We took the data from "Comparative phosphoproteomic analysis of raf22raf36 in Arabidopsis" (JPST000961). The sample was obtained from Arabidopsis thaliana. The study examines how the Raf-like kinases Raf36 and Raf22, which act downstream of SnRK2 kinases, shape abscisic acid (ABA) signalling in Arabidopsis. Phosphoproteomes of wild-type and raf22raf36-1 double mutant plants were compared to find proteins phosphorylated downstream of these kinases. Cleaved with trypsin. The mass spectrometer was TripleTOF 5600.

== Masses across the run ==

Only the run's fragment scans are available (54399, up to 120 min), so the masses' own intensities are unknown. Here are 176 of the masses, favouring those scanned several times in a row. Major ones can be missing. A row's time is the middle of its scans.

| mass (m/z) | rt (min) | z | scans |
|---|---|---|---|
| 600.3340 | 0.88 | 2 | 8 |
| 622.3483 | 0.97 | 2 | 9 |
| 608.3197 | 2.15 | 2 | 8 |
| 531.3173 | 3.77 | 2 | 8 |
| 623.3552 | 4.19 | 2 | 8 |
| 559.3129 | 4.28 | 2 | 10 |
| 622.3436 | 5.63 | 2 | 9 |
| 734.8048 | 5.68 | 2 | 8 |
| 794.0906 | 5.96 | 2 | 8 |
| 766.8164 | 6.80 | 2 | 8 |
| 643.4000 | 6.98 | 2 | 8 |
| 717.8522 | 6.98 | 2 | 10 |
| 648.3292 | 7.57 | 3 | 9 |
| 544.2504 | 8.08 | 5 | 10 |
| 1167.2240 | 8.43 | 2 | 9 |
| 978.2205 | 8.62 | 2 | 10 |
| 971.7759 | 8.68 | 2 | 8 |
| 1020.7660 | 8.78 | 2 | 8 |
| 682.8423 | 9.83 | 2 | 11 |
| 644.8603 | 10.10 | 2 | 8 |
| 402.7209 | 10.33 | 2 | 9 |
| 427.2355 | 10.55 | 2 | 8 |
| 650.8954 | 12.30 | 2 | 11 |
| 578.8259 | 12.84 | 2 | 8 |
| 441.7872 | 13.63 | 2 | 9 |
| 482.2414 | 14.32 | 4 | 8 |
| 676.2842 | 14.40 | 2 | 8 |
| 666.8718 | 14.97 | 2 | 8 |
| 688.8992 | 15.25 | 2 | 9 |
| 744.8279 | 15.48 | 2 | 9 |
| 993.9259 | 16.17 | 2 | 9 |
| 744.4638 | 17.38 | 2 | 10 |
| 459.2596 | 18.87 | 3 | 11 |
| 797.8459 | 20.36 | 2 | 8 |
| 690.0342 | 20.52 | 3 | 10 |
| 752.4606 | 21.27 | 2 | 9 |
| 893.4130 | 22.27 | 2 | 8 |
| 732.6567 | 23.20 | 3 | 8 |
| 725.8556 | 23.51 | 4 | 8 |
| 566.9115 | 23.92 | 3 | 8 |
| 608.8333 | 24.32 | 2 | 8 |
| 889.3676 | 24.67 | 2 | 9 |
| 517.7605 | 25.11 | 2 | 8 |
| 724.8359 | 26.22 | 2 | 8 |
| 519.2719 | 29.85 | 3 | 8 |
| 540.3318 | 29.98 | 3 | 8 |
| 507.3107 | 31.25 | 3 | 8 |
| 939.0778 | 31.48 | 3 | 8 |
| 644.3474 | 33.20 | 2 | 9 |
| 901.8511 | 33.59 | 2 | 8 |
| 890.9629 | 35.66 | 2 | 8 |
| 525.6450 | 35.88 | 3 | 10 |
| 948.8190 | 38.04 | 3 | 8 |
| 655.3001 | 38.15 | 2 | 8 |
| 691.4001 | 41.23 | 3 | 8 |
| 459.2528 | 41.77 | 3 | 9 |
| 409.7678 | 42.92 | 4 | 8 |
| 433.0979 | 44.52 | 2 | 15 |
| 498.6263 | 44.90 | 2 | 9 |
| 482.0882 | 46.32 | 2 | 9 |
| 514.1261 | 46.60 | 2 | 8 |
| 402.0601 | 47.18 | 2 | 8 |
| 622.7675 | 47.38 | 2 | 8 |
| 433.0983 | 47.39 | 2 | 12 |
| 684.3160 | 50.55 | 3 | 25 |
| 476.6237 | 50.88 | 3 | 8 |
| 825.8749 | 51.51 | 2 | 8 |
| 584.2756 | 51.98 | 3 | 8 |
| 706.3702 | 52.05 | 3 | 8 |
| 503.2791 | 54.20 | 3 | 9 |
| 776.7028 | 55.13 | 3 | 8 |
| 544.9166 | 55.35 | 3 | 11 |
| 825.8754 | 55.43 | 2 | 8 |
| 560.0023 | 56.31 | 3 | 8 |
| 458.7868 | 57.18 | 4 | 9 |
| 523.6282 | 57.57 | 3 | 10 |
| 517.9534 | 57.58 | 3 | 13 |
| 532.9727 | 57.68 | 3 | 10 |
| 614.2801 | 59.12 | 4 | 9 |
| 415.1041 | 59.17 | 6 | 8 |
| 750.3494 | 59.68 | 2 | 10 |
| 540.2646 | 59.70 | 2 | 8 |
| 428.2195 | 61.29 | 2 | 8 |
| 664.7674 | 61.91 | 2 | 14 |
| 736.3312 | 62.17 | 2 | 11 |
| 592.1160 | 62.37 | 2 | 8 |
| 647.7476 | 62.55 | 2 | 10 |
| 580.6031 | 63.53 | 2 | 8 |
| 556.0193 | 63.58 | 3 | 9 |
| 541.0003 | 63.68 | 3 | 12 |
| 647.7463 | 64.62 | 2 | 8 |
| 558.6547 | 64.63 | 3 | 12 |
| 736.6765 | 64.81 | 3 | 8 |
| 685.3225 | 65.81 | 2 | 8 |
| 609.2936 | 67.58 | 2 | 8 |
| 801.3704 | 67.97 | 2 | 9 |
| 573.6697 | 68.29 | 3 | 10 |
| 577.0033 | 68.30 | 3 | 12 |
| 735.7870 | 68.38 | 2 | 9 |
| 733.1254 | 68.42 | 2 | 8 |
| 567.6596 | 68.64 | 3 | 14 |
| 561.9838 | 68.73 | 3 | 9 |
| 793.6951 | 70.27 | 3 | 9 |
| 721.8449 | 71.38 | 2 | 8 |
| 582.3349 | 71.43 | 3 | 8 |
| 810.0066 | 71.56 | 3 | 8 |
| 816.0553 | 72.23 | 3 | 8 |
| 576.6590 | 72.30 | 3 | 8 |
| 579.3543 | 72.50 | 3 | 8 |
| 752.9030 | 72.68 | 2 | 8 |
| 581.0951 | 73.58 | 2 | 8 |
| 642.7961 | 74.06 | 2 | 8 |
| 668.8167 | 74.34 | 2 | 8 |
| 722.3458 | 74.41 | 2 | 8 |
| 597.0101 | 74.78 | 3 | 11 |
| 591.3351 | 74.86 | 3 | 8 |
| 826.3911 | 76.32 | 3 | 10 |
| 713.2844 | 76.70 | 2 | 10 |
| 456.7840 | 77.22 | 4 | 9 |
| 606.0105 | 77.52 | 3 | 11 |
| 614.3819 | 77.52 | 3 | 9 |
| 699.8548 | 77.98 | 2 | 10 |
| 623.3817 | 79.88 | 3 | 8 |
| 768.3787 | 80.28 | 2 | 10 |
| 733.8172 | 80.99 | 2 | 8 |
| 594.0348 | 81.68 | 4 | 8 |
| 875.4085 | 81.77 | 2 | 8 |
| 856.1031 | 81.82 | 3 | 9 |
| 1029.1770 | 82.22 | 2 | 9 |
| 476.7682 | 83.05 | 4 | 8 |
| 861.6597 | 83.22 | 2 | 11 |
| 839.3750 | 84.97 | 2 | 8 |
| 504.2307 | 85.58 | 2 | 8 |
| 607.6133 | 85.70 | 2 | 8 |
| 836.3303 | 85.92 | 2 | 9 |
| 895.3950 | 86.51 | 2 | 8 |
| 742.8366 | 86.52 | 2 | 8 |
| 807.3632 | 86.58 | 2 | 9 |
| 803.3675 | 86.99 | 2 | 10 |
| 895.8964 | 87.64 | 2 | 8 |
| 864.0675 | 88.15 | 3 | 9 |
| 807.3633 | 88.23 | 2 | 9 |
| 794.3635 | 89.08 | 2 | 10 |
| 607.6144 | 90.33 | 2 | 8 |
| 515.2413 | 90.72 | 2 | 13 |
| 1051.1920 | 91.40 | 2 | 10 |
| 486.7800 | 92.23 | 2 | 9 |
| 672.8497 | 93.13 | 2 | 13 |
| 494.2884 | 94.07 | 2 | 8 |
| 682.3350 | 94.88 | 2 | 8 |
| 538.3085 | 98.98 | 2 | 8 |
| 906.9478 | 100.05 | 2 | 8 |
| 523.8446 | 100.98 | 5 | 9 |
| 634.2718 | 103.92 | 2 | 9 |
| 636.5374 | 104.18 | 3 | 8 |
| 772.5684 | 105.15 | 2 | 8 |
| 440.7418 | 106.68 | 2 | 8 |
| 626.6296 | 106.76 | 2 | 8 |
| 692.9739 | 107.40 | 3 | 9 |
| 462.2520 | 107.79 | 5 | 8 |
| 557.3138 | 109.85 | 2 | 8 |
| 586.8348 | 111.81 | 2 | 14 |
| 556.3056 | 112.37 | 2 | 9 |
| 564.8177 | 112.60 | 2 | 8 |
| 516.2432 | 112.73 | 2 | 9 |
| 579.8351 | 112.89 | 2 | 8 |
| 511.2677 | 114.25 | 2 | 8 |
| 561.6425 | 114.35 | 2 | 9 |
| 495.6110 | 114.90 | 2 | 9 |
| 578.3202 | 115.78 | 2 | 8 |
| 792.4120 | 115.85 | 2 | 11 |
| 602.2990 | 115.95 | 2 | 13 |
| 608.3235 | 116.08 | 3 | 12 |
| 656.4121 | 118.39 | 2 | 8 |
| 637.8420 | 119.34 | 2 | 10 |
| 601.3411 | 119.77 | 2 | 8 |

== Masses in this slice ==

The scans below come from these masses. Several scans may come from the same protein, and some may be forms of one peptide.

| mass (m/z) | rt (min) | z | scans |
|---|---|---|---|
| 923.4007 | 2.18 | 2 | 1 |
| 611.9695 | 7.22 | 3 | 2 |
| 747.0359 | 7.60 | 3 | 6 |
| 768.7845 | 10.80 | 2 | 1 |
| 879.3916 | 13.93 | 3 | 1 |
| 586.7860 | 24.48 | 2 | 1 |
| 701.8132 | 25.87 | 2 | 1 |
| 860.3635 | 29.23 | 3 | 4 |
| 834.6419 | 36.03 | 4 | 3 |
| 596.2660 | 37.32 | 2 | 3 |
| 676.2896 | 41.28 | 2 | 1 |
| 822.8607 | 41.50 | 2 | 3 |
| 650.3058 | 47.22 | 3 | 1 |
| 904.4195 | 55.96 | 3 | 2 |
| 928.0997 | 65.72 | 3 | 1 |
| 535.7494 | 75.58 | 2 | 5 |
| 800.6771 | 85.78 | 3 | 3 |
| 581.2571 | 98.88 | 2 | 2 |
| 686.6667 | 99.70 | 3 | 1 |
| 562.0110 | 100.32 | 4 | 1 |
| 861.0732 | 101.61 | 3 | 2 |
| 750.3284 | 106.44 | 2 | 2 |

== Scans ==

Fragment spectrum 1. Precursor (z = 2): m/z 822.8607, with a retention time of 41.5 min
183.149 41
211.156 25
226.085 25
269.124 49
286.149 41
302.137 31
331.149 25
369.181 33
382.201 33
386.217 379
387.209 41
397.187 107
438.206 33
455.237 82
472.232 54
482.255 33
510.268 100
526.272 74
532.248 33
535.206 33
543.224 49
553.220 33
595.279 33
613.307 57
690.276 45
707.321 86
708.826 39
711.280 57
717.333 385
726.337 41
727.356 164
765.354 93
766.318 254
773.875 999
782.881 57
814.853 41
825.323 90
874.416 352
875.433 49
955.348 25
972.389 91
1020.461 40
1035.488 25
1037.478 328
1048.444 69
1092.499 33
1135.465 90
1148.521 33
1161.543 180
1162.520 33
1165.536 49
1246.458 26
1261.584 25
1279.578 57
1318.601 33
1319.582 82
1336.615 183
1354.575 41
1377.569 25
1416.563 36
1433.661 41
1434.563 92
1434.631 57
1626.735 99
Proposed peptides:
1. IPGNQYFNSAS[Phospho]PNR - very strong
Labelled peaks:
386.217 → y3
553.220 → y4
711.280 → y6
825.323 → y7
972.389 → y8
1135.465 → y9
1377.569 → y11
1434.563 → y12
766.318 → y13 2+
382.201 → b4
510.268 → b5
1092.499 → b10
369.181 → y3-NH3
455.237 → y4-H3PO4
535.206 → y4-H2O
526.272 → y5-H3PO4
613.307 → y6-H3PO4
727.356 → y7-H3PO4
874.416 → y8-H3PO4
1037.478 → y9-H3PO4
1165.536 → y10-H3PO4
1279.578 → y11-H3PO4
1336.615 → y12-H3PO4
1416.563 → y12-H2O
1433.661 → y13-H3PO4
717.333 → y13-H3PO4 2+
1161.543 → b11-H3PO4
183.149 → a2
773.875 → precursor-H3PO4 2+
269.124 → PGN internal

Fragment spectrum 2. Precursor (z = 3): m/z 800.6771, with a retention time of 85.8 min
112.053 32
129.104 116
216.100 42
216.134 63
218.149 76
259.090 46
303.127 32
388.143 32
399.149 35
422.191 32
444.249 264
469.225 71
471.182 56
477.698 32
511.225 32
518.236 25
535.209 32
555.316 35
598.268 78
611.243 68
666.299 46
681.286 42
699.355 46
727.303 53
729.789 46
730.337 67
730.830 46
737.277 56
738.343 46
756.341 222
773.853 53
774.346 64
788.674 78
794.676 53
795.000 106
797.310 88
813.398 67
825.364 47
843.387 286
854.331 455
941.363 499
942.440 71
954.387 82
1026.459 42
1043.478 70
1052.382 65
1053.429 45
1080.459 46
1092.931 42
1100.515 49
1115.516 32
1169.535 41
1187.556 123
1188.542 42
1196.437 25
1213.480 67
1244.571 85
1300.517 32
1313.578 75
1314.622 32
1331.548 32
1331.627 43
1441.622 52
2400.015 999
Proposed peptides:
1. SKPIEEEETGSGSQSGGES[Phospho]PEAK - very strong
Labelled peaks:
218.149 → y2
444.249 → y4
611.243 → y5
797.310 → y7
854.331 → y8
941.363 → y9
471.182 → y9 2+
535.209 → y10 2+
1213.480 → y12
1300.517 → y13
729.789 → y15 2+
1092.931 → y21 2+
216.134 → b2
555.316 → b5
813.398 → b7
942.440 → b8
1043.478 → b9
1100.515 → b10
1187.556 → b11
1244.571 → b12
666.299 → b13 2+
730.337 → b14 2+
773.853 → b15 2+
129.104 → y1-H2O
756.341 → y8-H3PO4
843.387 → y9-H3PO4
422.191 → y9-H3PO4 2+
1052.382 → y10-NH3
1115.516 → y12-H3PO4
1196.437 → y12-NH3
1026.459 → b9-NH3
1169.535 → b11-H2O
1313.578 → b13-H2O
1441.622 → b14-H2O
794.676 → precursor-H2O 3+
795.000 → precursor-NH3 3+
2400.015 → precursor
216.100 → SQ internal

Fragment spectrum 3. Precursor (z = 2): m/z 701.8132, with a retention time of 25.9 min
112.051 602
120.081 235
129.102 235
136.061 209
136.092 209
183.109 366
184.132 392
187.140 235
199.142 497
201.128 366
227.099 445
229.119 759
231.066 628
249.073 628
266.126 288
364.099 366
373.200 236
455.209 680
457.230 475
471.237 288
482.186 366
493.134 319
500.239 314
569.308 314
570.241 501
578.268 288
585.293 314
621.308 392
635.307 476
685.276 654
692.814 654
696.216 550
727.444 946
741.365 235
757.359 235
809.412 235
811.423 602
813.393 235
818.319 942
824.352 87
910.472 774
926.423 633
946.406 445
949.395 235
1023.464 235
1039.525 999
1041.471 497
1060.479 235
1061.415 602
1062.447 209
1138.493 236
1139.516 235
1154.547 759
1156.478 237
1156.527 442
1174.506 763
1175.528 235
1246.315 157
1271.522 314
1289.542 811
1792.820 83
Proposed peptides:
1. IDLDKPEVEDDD - very strong
Labelled peaks:
249.073 → y2
364.099 → y3
493.134 → y4
818.319 → y7
946.406 → y8
1061.415 → y9
1174.506 → y10
1289.542 → y11
229.119 → b2
457.230 → b4
811.423 → b7
910.472 → b8
1039.525 → b9
1154.547 → b10
635.307 → b11 2+
231.066 → y2-H2O
1156.478 → y10-H2O
1271.522 → y11-H2O
692.814 → precursor-H2O 2+
570.241 → PEVED internal

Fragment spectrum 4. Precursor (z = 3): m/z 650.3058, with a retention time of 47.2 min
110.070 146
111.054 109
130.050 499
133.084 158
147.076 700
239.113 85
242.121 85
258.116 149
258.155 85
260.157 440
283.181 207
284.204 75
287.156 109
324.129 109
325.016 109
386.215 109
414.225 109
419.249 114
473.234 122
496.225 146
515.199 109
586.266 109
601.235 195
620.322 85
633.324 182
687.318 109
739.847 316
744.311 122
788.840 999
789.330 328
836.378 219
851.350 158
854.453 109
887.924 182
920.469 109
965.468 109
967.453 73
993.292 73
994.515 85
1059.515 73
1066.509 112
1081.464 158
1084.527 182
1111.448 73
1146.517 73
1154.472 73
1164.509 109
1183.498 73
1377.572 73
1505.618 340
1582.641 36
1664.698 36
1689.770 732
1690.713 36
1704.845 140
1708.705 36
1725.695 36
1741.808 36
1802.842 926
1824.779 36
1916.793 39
Proposed peptides:
1. TRSS[Phospho]PELTETHGEALLQ - moderate
2. TRS[Phospho]SPELTETHGEALLQ - very weak
Same sequence; the site is what is uncertain.
Labelled peaks under the best match:
147.076 → y1
260.157 → y2
258.155 → b2
851.350 → b7
1081.464 → b9
1505.618 → b13
788.840 → b14 2+
1689.770 → b15
1802.842 → b16
130.050 → y1-NH3
854.453 → b8-H3PO4
1084.527 → b10-H3PO4
1164.509 → b10-H2O
744.311 → b13-H2O 2+
739.847 → b14-H3PO4 2+
836.378 → b15-H2O 2+
1704.845 → b16-H3PO4
239.113 → TH internal
324.129 → HGE internal
110.070 → imm H

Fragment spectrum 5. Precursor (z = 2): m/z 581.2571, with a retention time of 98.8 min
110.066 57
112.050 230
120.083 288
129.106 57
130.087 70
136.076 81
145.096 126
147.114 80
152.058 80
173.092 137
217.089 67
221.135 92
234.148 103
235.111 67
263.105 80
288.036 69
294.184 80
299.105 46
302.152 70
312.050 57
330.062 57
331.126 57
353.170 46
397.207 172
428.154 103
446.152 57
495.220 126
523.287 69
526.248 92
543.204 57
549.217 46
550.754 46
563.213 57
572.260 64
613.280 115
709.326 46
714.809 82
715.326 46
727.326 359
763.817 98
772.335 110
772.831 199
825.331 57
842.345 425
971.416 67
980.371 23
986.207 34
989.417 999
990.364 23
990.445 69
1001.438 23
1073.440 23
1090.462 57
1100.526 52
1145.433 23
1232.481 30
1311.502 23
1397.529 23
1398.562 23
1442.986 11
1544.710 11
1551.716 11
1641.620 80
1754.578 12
Proposed peptides:
1. ATFDNSEYSK - very strong
Labelled peaks:
147.114 → y1
234.148 → y2
397.207 → y3
526.248 → y4
613.280 → y5
727.326 → y6
842.345 → y7
989.417 → y8
495.220 → y8 2+
1090.462 → y9
173.092 → b2
130.087 → y1-NH3
709.326 → y6-H2O
825.331 → y7-NH3
971.416 → y8-H2O
1073.440 → y9-NH3
302.152 → b3-H2O
145.096 → a2
572.260 → precursor-H2O 2+
331.126 → NSE internal
446.152 → DNSE internal
120.083 → imm F
136.076 → imm Y

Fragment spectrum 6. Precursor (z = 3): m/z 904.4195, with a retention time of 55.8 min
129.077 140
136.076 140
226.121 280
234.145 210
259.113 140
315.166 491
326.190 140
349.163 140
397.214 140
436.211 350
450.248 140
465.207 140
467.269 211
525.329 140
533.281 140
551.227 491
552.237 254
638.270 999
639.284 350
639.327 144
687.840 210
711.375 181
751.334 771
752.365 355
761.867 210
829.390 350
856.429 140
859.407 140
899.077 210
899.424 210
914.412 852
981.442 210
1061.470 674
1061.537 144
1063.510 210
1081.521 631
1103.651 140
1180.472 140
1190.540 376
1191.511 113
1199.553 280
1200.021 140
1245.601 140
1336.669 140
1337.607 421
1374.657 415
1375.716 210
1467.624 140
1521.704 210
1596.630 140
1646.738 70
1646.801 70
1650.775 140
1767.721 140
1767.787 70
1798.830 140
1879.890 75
Proposed peptides:
1. ATAAPLNAAYTAEEFEFYLSDSDSK - very strong
Labelled peaks:
234.145 → y2
436.211 → y4
551.227 → y5
638.270 → y6
751.334 → y7
914.412 → y8
1061.470 → y9
1190.540 → y10
1337.607 → y11
1767.787 → y15
315.166 → b4
1245.601 → b13
1374.657 → b14
1521.704 → b15
1650.775 → b16
226.121 → b3-H2O
136.076 → imm Y

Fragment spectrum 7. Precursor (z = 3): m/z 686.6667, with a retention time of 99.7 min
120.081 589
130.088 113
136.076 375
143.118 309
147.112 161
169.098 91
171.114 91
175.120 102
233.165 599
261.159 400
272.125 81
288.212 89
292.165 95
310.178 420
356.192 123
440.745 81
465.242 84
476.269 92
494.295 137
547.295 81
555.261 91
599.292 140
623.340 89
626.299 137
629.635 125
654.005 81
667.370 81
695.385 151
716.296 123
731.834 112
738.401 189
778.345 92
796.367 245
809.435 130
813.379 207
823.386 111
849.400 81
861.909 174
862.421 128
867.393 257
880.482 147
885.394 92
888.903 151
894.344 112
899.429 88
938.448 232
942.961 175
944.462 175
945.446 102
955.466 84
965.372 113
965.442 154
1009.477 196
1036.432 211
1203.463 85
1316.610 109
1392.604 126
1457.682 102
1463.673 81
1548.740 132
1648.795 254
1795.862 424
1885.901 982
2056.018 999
Proposed peptides:
1. PAINSIAAAAAAAATS[Phospho]AGHADR - strong
2. PAINSIAAAAAAAAT[Phospho]SAGHADR - very weak
Same sequence; the site is what is uncertain.
Labelled peaks under the best match:
175.120 → y1
555.261 → y5
626.299 → y6
894.344 → y8
965.372 → y9
1036.432 → y10
731.834 → y16 2+
888.903 → y19 2+
945.446 → y20 2+
169.098 → b2
667.370 → b7
738.401 → b8
880.482 → b10
849.400 → b19 2+
796.367 → y8-H3PO4
867.393 → y9-H3PO4
938.448 → y10-H3PO4
1009.477 → y11-H3PO4
823.386 → y18-NH3 2+
465.242 → b5-H2O
654.005 → precursor-H3PO4 3+

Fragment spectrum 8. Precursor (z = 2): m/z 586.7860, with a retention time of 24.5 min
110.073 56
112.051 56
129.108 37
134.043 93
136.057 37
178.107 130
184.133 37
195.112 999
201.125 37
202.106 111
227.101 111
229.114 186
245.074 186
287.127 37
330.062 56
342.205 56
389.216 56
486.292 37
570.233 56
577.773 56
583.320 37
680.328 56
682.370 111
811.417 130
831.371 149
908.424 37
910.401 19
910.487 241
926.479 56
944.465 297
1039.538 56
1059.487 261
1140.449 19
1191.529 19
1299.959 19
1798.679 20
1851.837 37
Relative to scan 3, the neutral mass is about 230.05 Da lighter. Recurring here: that scan's b2, b7, b8 and b9. Moved by the same mass: scan 3's y3 to 134.043 (y1 here), y9 to 831.371 (y7 here), y10 to 944.465 (y8 here), y11 to 1059.487 (y9 here).
Proposed peptides:
1. IDLDKPEVED - very strong
Labelled peaks:
134.043 → y1
831.371 → y7
944.465 → y8
1059.487 → y9
229.114 → b2
342.205 → b3
682.370 → b6
811.417 → b7
910.487 → b8
1039.538 → b9
245.074 → y2-H2O
570.233 → y5-H2O
201.125 → a2
577.773 → precursor-H2O 2+
227.101 → PE internal

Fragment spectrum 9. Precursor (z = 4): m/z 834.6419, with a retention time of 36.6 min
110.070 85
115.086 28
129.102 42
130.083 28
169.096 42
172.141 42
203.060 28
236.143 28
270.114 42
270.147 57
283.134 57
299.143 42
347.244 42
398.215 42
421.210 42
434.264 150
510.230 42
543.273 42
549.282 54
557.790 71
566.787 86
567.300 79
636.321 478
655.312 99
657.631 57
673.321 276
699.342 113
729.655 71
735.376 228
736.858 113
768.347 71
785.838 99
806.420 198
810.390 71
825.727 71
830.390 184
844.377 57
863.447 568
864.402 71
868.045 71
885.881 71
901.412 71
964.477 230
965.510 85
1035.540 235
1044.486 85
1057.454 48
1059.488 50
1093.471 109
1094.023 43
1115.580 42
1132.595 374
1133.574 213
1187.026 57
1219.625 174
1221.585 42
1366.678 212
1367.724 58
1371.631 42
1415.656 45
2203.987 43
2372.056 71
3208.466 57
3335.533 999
Proposed peptides:
1. KTDGSTT[Phospho]PAYAHGQHHSIFSPATGAVSDSSLK - very weak
2. KTDGS[Phospho]TTPAYAHGQHHSIFSPATGAVSDSSLK - very weak
3. KT[Phospho]DGSTTPAYAHGQHHSIFSPATGAVSDSSLK - very weak
4. KTDGST[Phospho]TPAYAHGQHHSIFSPATGAVSDSSLK - very weak
Same sequence; the site is what is uncertain.
Labelled peaks under the best match:
434.264 → y4
549.282 → y5
636.321 → y6
735.376 → y7
806.420 → y8
863.447 → y9
964.477 → y10
1035.540 → y11
1132.595 → y12
566.787 → y12 2+
1219.625 → y13
1366.678 → y14
2203.987 → b20
2372.056 → b22
129.102 → y1-H2O
1115.580 → y12-NH3
557.790 → y12-H2O 2+
1415.656 → y27-NH3 2+
673.321 → b7-H3PO4
421.210 → b9-H3PO4 2+
1093.471 → b20-H2O 2+
830.390 → precursor-NH3 4+
3335.533 → precursor
169.096 → PA internal
270.147 → PAT internal
110.070 → imm H

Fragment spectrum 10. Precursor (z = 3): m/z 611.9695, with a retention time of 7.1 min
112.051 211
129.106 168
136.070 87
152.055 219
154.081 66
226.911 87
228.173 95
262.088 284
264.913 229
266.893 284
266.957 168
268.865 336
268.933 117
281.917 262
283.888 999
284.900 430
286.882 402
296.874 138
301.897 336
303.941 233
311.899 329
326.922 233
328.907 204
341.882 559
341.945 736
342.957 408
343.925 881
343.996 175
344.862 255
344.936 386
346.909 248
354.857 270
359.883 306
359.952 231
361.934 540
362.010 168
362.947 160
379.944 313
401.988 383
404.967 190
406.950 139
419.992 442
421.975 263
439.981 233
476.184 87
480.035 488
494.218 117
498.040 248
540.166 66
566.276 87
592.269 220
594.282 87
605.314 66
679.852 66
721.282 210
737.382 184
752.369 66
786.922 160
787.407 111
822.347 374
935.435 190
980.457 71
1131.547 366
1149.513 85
Proposed peptides:
1. NM[Oxidation]VDVKPVITEESNDK - strong
Labelled peaks:
822.347 → y7
935.435 → y8
1131.547 → y10
566.276 → y10 2+
679.852 → y12 2+
737.382 → y13 2+
786.922 → y14 2+
262.088 → b2
476.184 → b4

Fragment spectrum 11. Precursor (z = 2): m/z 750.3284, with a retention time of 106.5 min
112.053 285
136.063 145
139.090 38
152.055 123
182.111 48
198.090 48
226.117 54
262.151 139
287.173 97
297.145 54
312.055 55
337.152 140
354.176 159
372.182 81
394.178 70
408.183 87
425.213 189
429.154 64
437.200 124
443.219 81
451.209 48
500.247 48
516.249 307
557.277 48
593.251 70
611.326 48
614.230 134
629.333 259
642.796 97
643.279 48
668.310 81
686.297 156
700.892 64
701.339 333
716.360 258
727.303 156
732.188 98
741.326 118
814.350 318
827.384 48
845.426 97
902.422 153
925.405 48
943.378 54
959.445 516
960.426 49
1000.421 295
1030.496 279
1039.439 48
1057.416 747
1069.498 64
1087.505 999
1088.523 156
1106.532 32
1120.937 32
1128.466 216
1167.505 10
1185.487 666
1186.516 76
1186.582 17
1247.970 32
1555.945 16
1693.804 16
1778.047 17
Proposed peptides:
1. GASVGAGGESLGQS[Phospho]SR - strong
2. GASVGAGGESLGQSS[Phospho]R - very weak
Same sequence; the site is what is uncertain.
Labelled peaks under the best match:
262.151 → y2
429.154 → y3
614.230 → y5
727.303 → y6
814.350 → y7
943.378 → y8
1000.421 → y9
1057.416 → y10
1128.466 → y11
1185.487 → y12
593.251 → y12 2+
372.182 → b5
443.219 → b6
500.247 → b7
557.277 → b8
686.297 → b9
516.249 → y5-H3PO4
629.333 → y6-H3PO4
716.360 → y7-H3PO4
845.426 → y8-H3PO4
902.422 → y9-H3PO4
959.445 → y10-H3PO4
1039.439 → y10-H2O
1030.496 → y11-H3PO4
1087.505 → y12-H3PO4
1186.582 → y13-H3PO4
198.090 → b3-H2O
354.176 → b5-H2O
425.213 → b6-H2O
668.310 → b9-H2O
701.339 → precursor-H3PO4 2+
741.326 → precursor-H2O 2+

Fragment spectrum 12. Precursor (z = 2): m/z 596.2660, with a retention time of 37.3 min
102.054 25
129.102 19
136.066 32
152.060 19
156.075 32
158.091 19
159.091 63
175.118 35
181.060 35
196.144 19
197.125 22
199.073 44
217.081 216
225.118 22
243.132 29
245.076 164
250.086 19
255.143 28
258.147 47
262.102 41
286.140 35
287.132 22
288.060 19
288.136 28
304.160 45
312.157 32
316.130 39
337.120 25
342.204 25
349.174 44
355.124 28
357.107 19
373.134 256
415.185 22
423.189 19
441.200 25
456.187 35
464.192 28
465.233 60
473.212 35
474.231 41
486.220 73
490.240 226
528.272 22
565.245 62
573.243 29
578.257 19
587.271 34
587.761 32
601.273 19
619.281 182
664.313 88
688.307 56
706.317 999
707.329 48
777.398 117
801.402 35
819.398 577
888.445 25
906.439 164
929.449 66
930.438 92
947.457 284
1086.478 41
Proposed peptides:
1. DEQLSEWER - very strong
Labelled peaks:
175.118 → y1
304.160 → y2
490.240 → y3
619.281 → y4
706.317 → y5
819.398 → y6
947.457 → y7
474.231 → y7 2+
245.076 → b2
373.134 → b3
486.220 → b4
573.243 → b5
158.091 → y1-NH3
287.132 → y2-NH3
473.212 → y3-NH3
601.273 → y4-H2O
688.307 → y5-H2O
929.449 → y7-H2O
930.438 → y7-NH3
465.233 → y7-H2O 2+
355.124 → b3-H2O
217.081 → a2
316.130 → EW internal
102.054 → imm E
159.091 → imm W

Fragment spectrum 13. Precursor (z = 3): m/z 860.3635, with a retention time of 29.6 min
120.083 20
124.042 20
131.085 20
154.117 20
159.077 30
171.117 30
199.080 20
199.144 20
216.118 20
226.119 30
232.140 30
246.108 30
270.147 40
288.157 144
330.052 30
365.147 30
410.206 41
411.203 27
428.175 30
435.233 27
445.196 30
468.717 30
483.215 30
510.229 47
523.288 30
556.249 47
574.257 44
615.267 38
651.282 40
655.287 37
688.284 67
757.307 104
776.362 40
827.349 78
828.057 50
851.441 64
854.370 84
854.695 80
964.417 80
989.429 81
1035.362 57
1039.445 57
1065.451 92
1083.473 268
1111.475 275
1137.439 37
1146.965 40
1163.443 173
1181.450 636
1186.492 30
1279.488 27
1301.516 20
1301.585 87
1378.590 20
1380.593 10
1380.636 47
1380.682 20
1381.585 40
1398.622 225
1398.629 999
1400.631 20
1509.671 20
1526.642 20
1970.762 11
Proposed peptides:
1. SASQAENS[Phospho]PTQPPSQSNTDHFPTA - strong
Labelled peaks:
288.157 → y3
989.429 → y9
1301.585 → y12
651.282 → y12 2+
1398.629 → y13
159.077 → b2
246.108 → b3
445.196 → b5
574.257 → b6
688.284 → b7
1181.450 → b11
270.147 → y3-H2O
1186.492 → y11-H2O
1380.636 → y13-H2O
1381.585 → y13-NH3
1509.671 → y14-NH3
428.175 → b5-NH3
757.307 → b8-H3PO4
1035.362 → b10-H2O
1083.473 → b11-H3PO4
1163.443 → b11-H2O
1137.439 → b21-H2O 2+
854.370 → precursor-H2O 3+
854.695 → precursor-NH3 3+
226.119 → QP internal
410.206 → QPPS internal
120.083 → imm F

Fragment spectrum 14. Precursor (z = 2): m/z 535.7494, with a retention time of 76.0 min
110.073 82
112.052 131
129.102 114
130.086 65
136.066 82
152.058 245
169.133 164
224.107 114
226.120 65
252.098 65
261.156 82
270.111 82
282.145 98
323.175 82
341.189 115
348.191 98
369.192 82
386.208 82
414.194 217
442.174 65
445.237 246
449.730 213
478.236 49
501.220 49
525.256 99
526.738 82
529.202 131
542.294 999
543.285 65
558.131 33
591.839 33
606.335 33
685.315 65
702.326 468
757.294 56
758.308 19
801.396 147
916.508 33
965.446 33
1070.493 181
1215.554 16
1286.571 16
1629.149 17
Proposed peptides:
1. DGPVC[Carbamidomethyl]PPSNK - very strong
Labelled peaks:
261.156 → y2
348.191 → y3
445.237 → y4
542.294 → y5
702.326 → y6
801.396 → y7
449.730 → y8 2+
478.236 → y9 2+
270.111 → b3
529.202 → b5
129.102 → y1-H2O
130.086 → y1-NH3
252.098 → b3-H2O
526.738 → precursor-H2O 2+
1070.493 → precursor
282.145 → PPS internal
442.174 → C[Carbamidomethyl]PPS internal

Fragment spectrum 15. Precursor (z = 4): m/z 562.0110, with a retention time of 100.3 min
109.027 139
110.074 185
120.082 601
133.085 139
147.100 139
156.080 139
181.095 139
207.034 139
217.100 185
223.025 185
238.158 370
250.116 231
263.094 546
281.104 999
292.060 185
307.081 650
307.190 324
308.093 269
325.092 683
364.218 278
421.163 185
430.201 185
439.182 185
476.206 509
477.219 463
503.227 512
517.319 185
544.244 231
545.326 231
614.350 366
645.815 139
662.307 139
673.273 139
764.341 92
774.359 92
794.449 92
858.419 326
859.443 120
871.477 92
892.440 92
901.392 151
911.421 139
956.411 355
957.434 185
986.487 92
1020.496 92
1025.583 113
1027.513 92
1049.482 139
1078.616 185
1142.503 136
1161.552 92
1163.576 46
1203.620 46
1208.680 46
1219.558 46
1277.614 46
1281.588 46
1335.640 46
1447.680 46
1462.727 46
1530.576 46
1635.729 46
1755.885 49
Proposed peptides:
1. FDWDHPLHLQPM[Oxidation]S[Phospho]PTTVK - strong
Labelled peaks:
545.326 → y5
956.411 → y8
1447.680 → y12
1049.482 → y17 2+
911.421 → b7
1161.552 → b9
614.350 → y6-H3PO4
986.487 → y9-H3PO4
120.082 → imm F

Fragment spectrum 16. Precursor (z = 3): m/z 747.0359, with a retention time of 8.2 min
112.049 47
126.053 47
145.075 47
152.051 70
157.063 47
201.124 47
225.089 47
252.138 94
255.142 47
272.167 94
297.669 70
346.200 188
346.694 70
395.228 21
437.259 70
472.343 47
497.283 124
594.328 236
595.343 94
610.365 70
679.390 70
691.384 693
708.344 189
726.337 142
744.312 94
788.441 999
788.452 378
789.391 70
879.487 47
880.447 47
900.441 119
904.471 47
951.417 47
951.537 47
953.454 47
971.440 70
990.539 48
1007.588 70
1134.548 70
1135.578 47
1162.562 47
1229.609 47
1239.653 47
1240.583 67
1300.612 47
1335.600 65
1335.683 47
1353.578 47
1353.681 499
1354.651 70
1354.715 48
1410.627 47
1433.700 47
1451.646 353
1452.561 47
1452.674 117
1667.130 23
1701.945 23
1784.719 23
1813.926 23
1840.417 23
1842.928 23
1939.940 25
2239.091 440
Proposed peptides:
1. LSS[Phospho]IARPTAQGSSDPPPPQPR - strong
2. LS[Phospho]SIARPTAQGSSDPPPPQPR - very weak
Same sequence; the site is what is uncertain.
Labelled peaks under the best match:
272.167 → y2
497.283 → y4
594.328 → y5
297.669 → y5 2+
691.384 → y6
346.200 → y6 2+
788.441 → y7
1134.548 → y11
201.124 → b2
708.344 → b6
1162.562 → b11
1451.646 → b14
726.337 → b14 2+
255.142 → y2-NH3
610.365 → b6-H3PO4
879.487 → b9-H3PO4
1353.681 → b14-H3PO4
2239.091 → precursor

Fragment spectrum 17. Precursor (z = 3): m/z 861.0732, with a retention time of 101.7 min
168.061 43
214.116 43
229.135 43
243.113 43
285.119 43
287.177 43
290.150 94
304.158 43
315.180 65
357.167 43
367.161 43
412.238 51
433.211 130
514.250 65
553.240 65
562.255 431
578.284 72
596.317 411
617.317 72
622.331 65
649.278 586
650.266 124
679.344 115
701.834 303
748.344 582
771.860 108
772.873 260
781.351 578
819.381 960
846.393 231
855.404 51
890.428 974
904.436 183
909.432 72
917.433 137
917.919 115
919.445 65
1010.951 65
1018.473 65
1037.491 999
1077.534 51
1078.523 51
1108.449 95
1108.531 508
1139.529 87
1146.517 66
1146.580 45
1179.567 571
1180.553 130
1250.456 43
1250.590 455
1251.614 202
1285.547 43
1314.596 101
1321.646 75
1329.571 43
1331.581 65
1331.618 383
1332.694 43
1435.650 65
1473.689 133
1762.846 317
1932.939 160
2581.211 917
Proposed peptides:
1. RSAPTT[Phospho]PINQNAAAAFAAVSEEER - weak
2. RSAPT[Phospho]TPINQNAAAAFAAVSEEER - very weak
Same sequence; the site is what is uncertain.
Labelled peaks under the best match:
304.158 → y2
433.211 → y3
562.255 → y4
649.278 → y5
748.344 → y6
819.381 → y7
890.428 → y8
1037.491 → y9
1108.531 → y10
1179.567 → y11
1250.590 → y12
1321.646 → y13
315.180 → b3
412.238 → b4
904.436 → b8
1018.473 → b9
1146.517 → b10
1331.618 → b12
701.834 → b13 2+
1473.689 → b14
772.873 → b15 2+
846.393 → b16 2+
1762.846 → b17
917.433 → b18 2+
1932.939 → b19
1139.529 → b22 2+
596.317 → b6-H3PO4
1314.596 → b12-NH3
617.317 → b12-H3PO4 2+
855.404 → precursor-NH3 3+
2581.211 → precursor
290.150 → AAF internal

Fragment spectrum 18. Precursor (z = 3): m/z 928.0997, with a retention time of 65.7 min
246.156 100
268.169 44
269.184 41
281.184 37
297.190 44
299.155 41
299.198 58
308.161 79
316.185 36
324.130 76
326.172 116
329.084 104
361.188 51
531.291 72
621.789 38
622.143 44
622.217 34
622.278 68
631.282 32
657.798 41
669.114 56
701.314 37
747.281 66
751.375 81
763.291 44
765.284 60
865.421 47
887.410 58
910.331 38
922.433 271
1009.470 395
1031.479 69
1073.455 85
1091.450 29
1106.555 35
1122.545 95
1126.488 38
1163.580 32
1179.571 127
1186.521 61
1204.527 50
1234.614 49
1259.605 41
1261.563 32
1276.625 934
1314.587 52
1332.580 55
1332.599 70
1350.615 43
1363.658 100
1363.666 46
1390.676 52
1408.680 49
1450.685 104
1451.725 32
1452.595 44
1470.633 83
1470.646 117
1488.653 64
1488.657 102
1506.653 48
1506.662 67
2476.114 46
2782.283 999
Proposed peptides:
1. EGAS[Phospho]PSRPASALGASSPGISGNGYGLDAR - strong
Labelled peaks:
246.156 → y2
361.188 → y3
531.291 → y5
751.375 → y7
865.421 → y8
922.433 → y9
1009.470 → y10
1122.545 → y11
1179.571 → y12
1276.625 → y13
1363.658 → y14
1450.685 → y15
765.284 → b7
1091.450 → b11
1204.527 → b12
1261.563 → b13
631.282 → b13 2+
1332.599 → b14
1506.662 → b16
887.410 → b19 2+
1126.488 → b24 2+
1259.605 → y13-NH3
747.281 → b7-H2O
1073.455 → b11-H2O
1106.555 → b12-H3PO4
1186.521 → b12-H2O
1163.580 → b13-H3PO4
622.278 → b13-H2O 2+
1234.614 → b14-H3PO4
1314.587 → b14-H2O
657.798 → b14-H2O 2+
701.314 → b15-H2O 2+
1408.680 → b16-H3PO4
1488.653 → b16-H2O
2782.283 → precursor

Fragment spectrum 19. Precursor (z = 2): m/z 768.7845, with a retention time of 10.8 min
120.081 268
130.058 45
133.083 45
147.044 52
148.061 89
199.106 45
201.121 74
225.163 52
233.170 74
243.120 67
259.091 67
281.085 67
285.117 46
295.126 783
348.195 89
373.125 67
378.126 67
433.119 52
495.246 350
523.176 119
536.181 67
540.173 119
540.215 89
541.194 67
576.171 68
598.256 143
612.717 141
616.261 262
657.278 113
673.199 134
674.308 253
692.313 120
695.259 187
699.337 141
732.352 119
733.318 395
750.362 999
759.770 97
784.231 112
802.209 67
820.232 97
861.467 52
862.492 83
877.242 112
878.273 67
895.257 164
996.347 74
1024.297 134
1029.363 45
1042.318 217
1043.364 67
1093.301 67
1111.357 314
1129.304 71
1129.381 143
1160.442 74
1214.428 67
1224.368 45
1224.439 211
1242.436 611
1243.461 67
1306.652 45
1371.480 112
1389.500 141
Proposed peptides:
1. EESDDDM[Oxidation]GFSLFE - very strong
Labelled peaks:
148.061 → y1
295.126 → y2
495.246 → y4
699.337 → y6
259.091 → b2
576.171 → b5
895.257 → b8
1042.318 → b9
1129.381 → b10
1242.436 → b11
1389.500 → b12
673.199 → b6-H2O
820.232 → b7-H2O
877.242 → b8-H2O
1024.297 → b9-H2O
1111.357 → b10-H2O
1224.439 → b11-H2O
1371.480 → b12-H2O
759.770 → precursor-H2O 2+
201.121 → SL internal
433.119 → SDDD internal
120.081 → imm F

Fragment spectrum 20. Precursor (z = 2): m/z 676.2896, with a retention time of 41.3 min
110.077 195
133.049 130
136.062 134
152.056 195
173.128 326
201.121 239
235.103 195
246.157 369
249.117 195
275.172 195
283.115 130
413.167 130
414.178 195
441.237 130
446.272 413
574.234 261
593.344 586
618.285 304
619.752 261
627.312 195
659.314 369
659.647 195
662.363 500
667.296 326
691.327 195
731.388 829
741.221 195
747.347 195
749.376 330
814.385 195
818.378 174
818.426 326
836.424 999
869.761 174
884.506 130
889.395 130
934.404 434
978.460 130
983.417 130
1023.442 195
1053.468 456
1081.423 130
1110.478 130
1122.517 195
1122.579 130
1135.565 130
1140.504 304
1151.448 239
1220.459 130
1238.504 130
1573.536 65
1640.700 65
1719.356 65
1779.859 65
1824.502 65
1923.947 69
Proposed peptides:
1. LSGC[Carbamidomethyl]SSS[Phospho]FSLAR - strong
Labelled peaks:
246.157 → y2
446.272 → y4
593.344 → y5
934.404 → y8
1151.448 → y10
1238.504 → y11
619.752 → y11 2+
201.121 → b2
662.363 → y6-H3PO4
836.424 → y8-H3PO4
1053.468 → y10-H3PO4
1140.504 → y11-H3PO4
1220.459 → y11-H2O
574.234 → b6-H2O
741.221 → b7-H2O
173.128 → a2
627.312 → precursor-H3PO4 2+
667.296 → precursor-H2O 2+

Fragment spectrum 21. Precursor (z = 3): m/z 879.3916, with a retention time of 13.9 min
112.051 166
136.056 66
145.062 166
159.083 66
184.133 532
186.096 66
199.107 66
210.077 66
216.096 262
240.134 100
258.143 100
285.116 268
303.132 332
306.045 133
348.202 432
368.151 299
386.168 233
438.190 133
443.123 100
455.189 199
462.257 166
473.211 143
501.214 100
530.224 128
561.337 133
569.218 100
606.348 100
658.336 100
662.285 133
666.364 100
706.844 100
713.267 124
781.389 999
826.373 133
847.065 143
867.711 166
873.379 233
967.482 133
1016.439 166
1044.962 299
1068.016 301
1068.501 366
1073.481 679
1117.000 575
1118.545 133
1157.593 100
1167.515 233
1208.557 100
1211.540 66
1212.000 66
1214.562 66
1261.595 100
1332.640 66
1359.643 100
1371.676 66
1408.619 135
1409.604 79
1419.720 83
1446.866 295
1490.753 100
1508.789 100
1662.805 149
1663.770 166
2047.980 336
Proposed peptides:
1. SGASTSGGGDVGDASAYQSRPS[Phospho]VSVEK - weak
2. SGASTSGGGDVGDASAYQS[Phospho]RPSVSVEK - weak
Same sequence; the site is what is uncertain.
Labelled peaks under the best match:
462.257 → y4
1068.501 → y9
1359.643 → y11
1016.439 → y19 2+
1044.962 → y20 2+
1073.481 → y21 2+
1117.000 → y22 2+
1167.515 → y23 2+
145.062 → b2
216.096 → b3
303.132 → b4
662.285 → b9
258.143 → y2-H2O
706.844 → y12-H2O 2+
1419.720 → y13-H3PO4
1490.753 → y14-H3PO4
1662.805 → y16-H3PO4
967.482 → y19-H3PO4 2+
2047.980 → y21-H3PO4
1068.016 → y22-H3PO4 2+
1118.545 → y23-H3PO4 2+
285.116 → b4-H2O
386.168 → b5-H2O
530.224 → b7-H2O
873.379 → precursor-H2O 3+

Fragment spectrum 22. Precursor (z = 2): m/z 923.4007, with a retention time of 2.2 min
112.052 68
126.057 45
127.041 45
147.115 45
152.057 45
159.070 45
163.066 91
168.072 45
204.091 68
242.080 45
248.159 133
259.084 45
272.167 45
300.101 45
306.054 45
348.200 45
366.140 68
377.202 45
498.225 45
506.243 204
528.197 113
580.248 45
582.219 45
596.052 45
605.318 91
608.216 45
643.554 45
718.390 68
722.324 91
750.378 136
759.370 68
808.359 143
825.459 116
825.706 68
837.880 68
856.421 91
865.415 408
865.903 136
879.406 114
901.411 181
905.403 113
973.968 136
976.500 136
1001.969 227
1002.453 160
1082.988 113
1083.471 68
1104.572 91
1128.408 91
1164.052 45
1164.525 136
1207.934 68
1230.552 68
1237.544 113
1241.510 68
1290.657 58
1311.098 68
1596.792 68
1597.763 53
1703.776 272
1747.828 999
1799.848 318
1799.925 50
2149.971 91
Proposed peptides:
1. TEGT[Phospho]SGEKEEIVEETK - weak
2. TEGTS[Phospho]GEKEEIVEETK - weak
Same sequence; the site is what is uncertain.
Labelled peaks under the best match:
147.115 → y1
248.159 → y2
377.202 → y3
506.243 → y4
605.318 → y5
718.390 → y6
976.500 → y8
1104.572 → y9
1290.657 → y11
808.359 → y14 2+
1128.408 → b10
1241.510 → b11
759.370 → y14-H3PO4 2+

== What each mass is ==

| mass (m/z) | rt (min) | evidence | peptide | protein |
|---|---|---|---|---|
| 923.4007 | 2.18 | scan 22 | TEGT[Phospho]SGEKEEIVEETK (site uncertain) | PCAP1 |
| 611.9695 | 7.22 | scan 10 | NM[Oxidation]VDVKPVITEESNDK | TPL (or a close relative) |
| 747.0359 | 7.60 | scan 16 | LSS[Phospho]IARPTAQGSSDPPPPQPR (site uncertain) | Putative extensin (Q9ZNU3) |
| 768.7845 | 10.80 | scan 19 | EESDDDM[Oxidation]GFSLFE | RPP2A (or a close relative) |
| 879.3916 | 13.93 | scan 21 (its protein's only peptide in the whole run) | SGASTSGGGDVGDASAYQSRPS[Phospho]VSVEK (site uncertain) | DNA-directed RNA polymerase subunit beta, putative (DUF630 and DUF632) (F4JMA6) (rests on one peptide) |
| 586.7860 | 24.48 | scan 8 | IDLDKPEVED | At3g12390 (or a close relative) |
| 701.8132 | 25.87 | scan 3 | IDLDKPEVEDDD | At3g12390 (or a close relative) |
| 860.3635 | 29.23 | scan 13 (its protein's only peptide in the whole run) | SASQAENS[Phospho]PTQPPSQSNTDHFPTA | RING/FYVE/PHD zinc finger superfamily protein (Q9C6P8) (rests on one peptide) |
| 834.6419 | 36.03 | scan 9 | KTDGSTT[Phospho]PAYAHGQHHSIFSPATGAVSDSSLK (only a guess) | PCK1, if the peptide is right |
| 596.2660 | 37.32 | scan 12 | DEQLSEWER | HCF136 |
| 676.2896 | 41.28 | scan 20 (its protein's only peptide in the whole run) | LSGC[Carbamidomethyl]SSS[Phospho]FSLAR | Protein kinase superfamily protein (F4J5Y7) (rests on one peptide) |
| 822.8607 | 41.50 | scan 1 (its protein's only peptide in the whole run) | IPGNQYFNSAS[Phospho]PNR | HnRNP-like protein (Q9SU99) (rests on one peptide) |
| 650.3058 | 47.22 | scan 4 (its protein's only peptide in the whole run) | TRSS[Phospho]PELTETHGEALLQ (site uncertain) | F15G16.80 (rests on one peptide) |
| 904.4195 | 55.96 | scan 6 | ATAAPLNAAYTAEEFEFYLSDSDSK | AAE3 |
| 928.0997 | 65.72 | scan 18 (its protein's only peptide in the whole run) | EGAS[Phospho]PSRPASALGASSPGISGNGYGLDAR | PUB4 (rests on one peptide) |
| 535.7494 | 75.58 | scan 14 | DGPVC[Carbamidomethyl]PPSNK | BGLU23 |
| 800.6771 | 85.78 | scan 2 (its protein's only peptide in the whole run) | SKPIEEEETGSGSQSGGES[Phospho]PEAK | hypothetical protein (A0A7G2E0N8) (rests on one peptide) |
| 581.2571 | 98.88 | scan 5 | ATFDNSEYSK | At3g55800 |
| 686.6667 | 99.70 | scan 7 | PAINSIAAAAAAAATS[Phospho]AGHADR (site uncertain) | TPL |
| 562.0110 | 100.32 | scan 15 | FDWDHPLHLQPM[Oxidation]S[Phospho]PTTVK | UGD2 (or a close relative) |
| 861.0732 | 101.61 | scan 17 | RSAPTT[Phospho]PINQNAAAAFAAVSEEER (site uncertain) | PCK1 |
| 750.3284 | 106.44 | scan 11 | GASVGAGGESLGQS[Phospho]SR (site uncertain) | JAC1 |

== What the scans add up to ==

- Scans 3 and 8: 2 peptides of Nascent polypeptide-associated complex subunit alpha-like protein 1 (At3g12390, Q9LHG9). These scans cover residues 18-29 of its 203 residues. Each could also come from a close relative.
- Scans 7 and 10: 2 peptides of Protein TOPLESS (TPL, Q94AI7). These scans cover residues 690-711 and 727-742 of its 1131 residues. 1 of the peptides could also come from a close relative.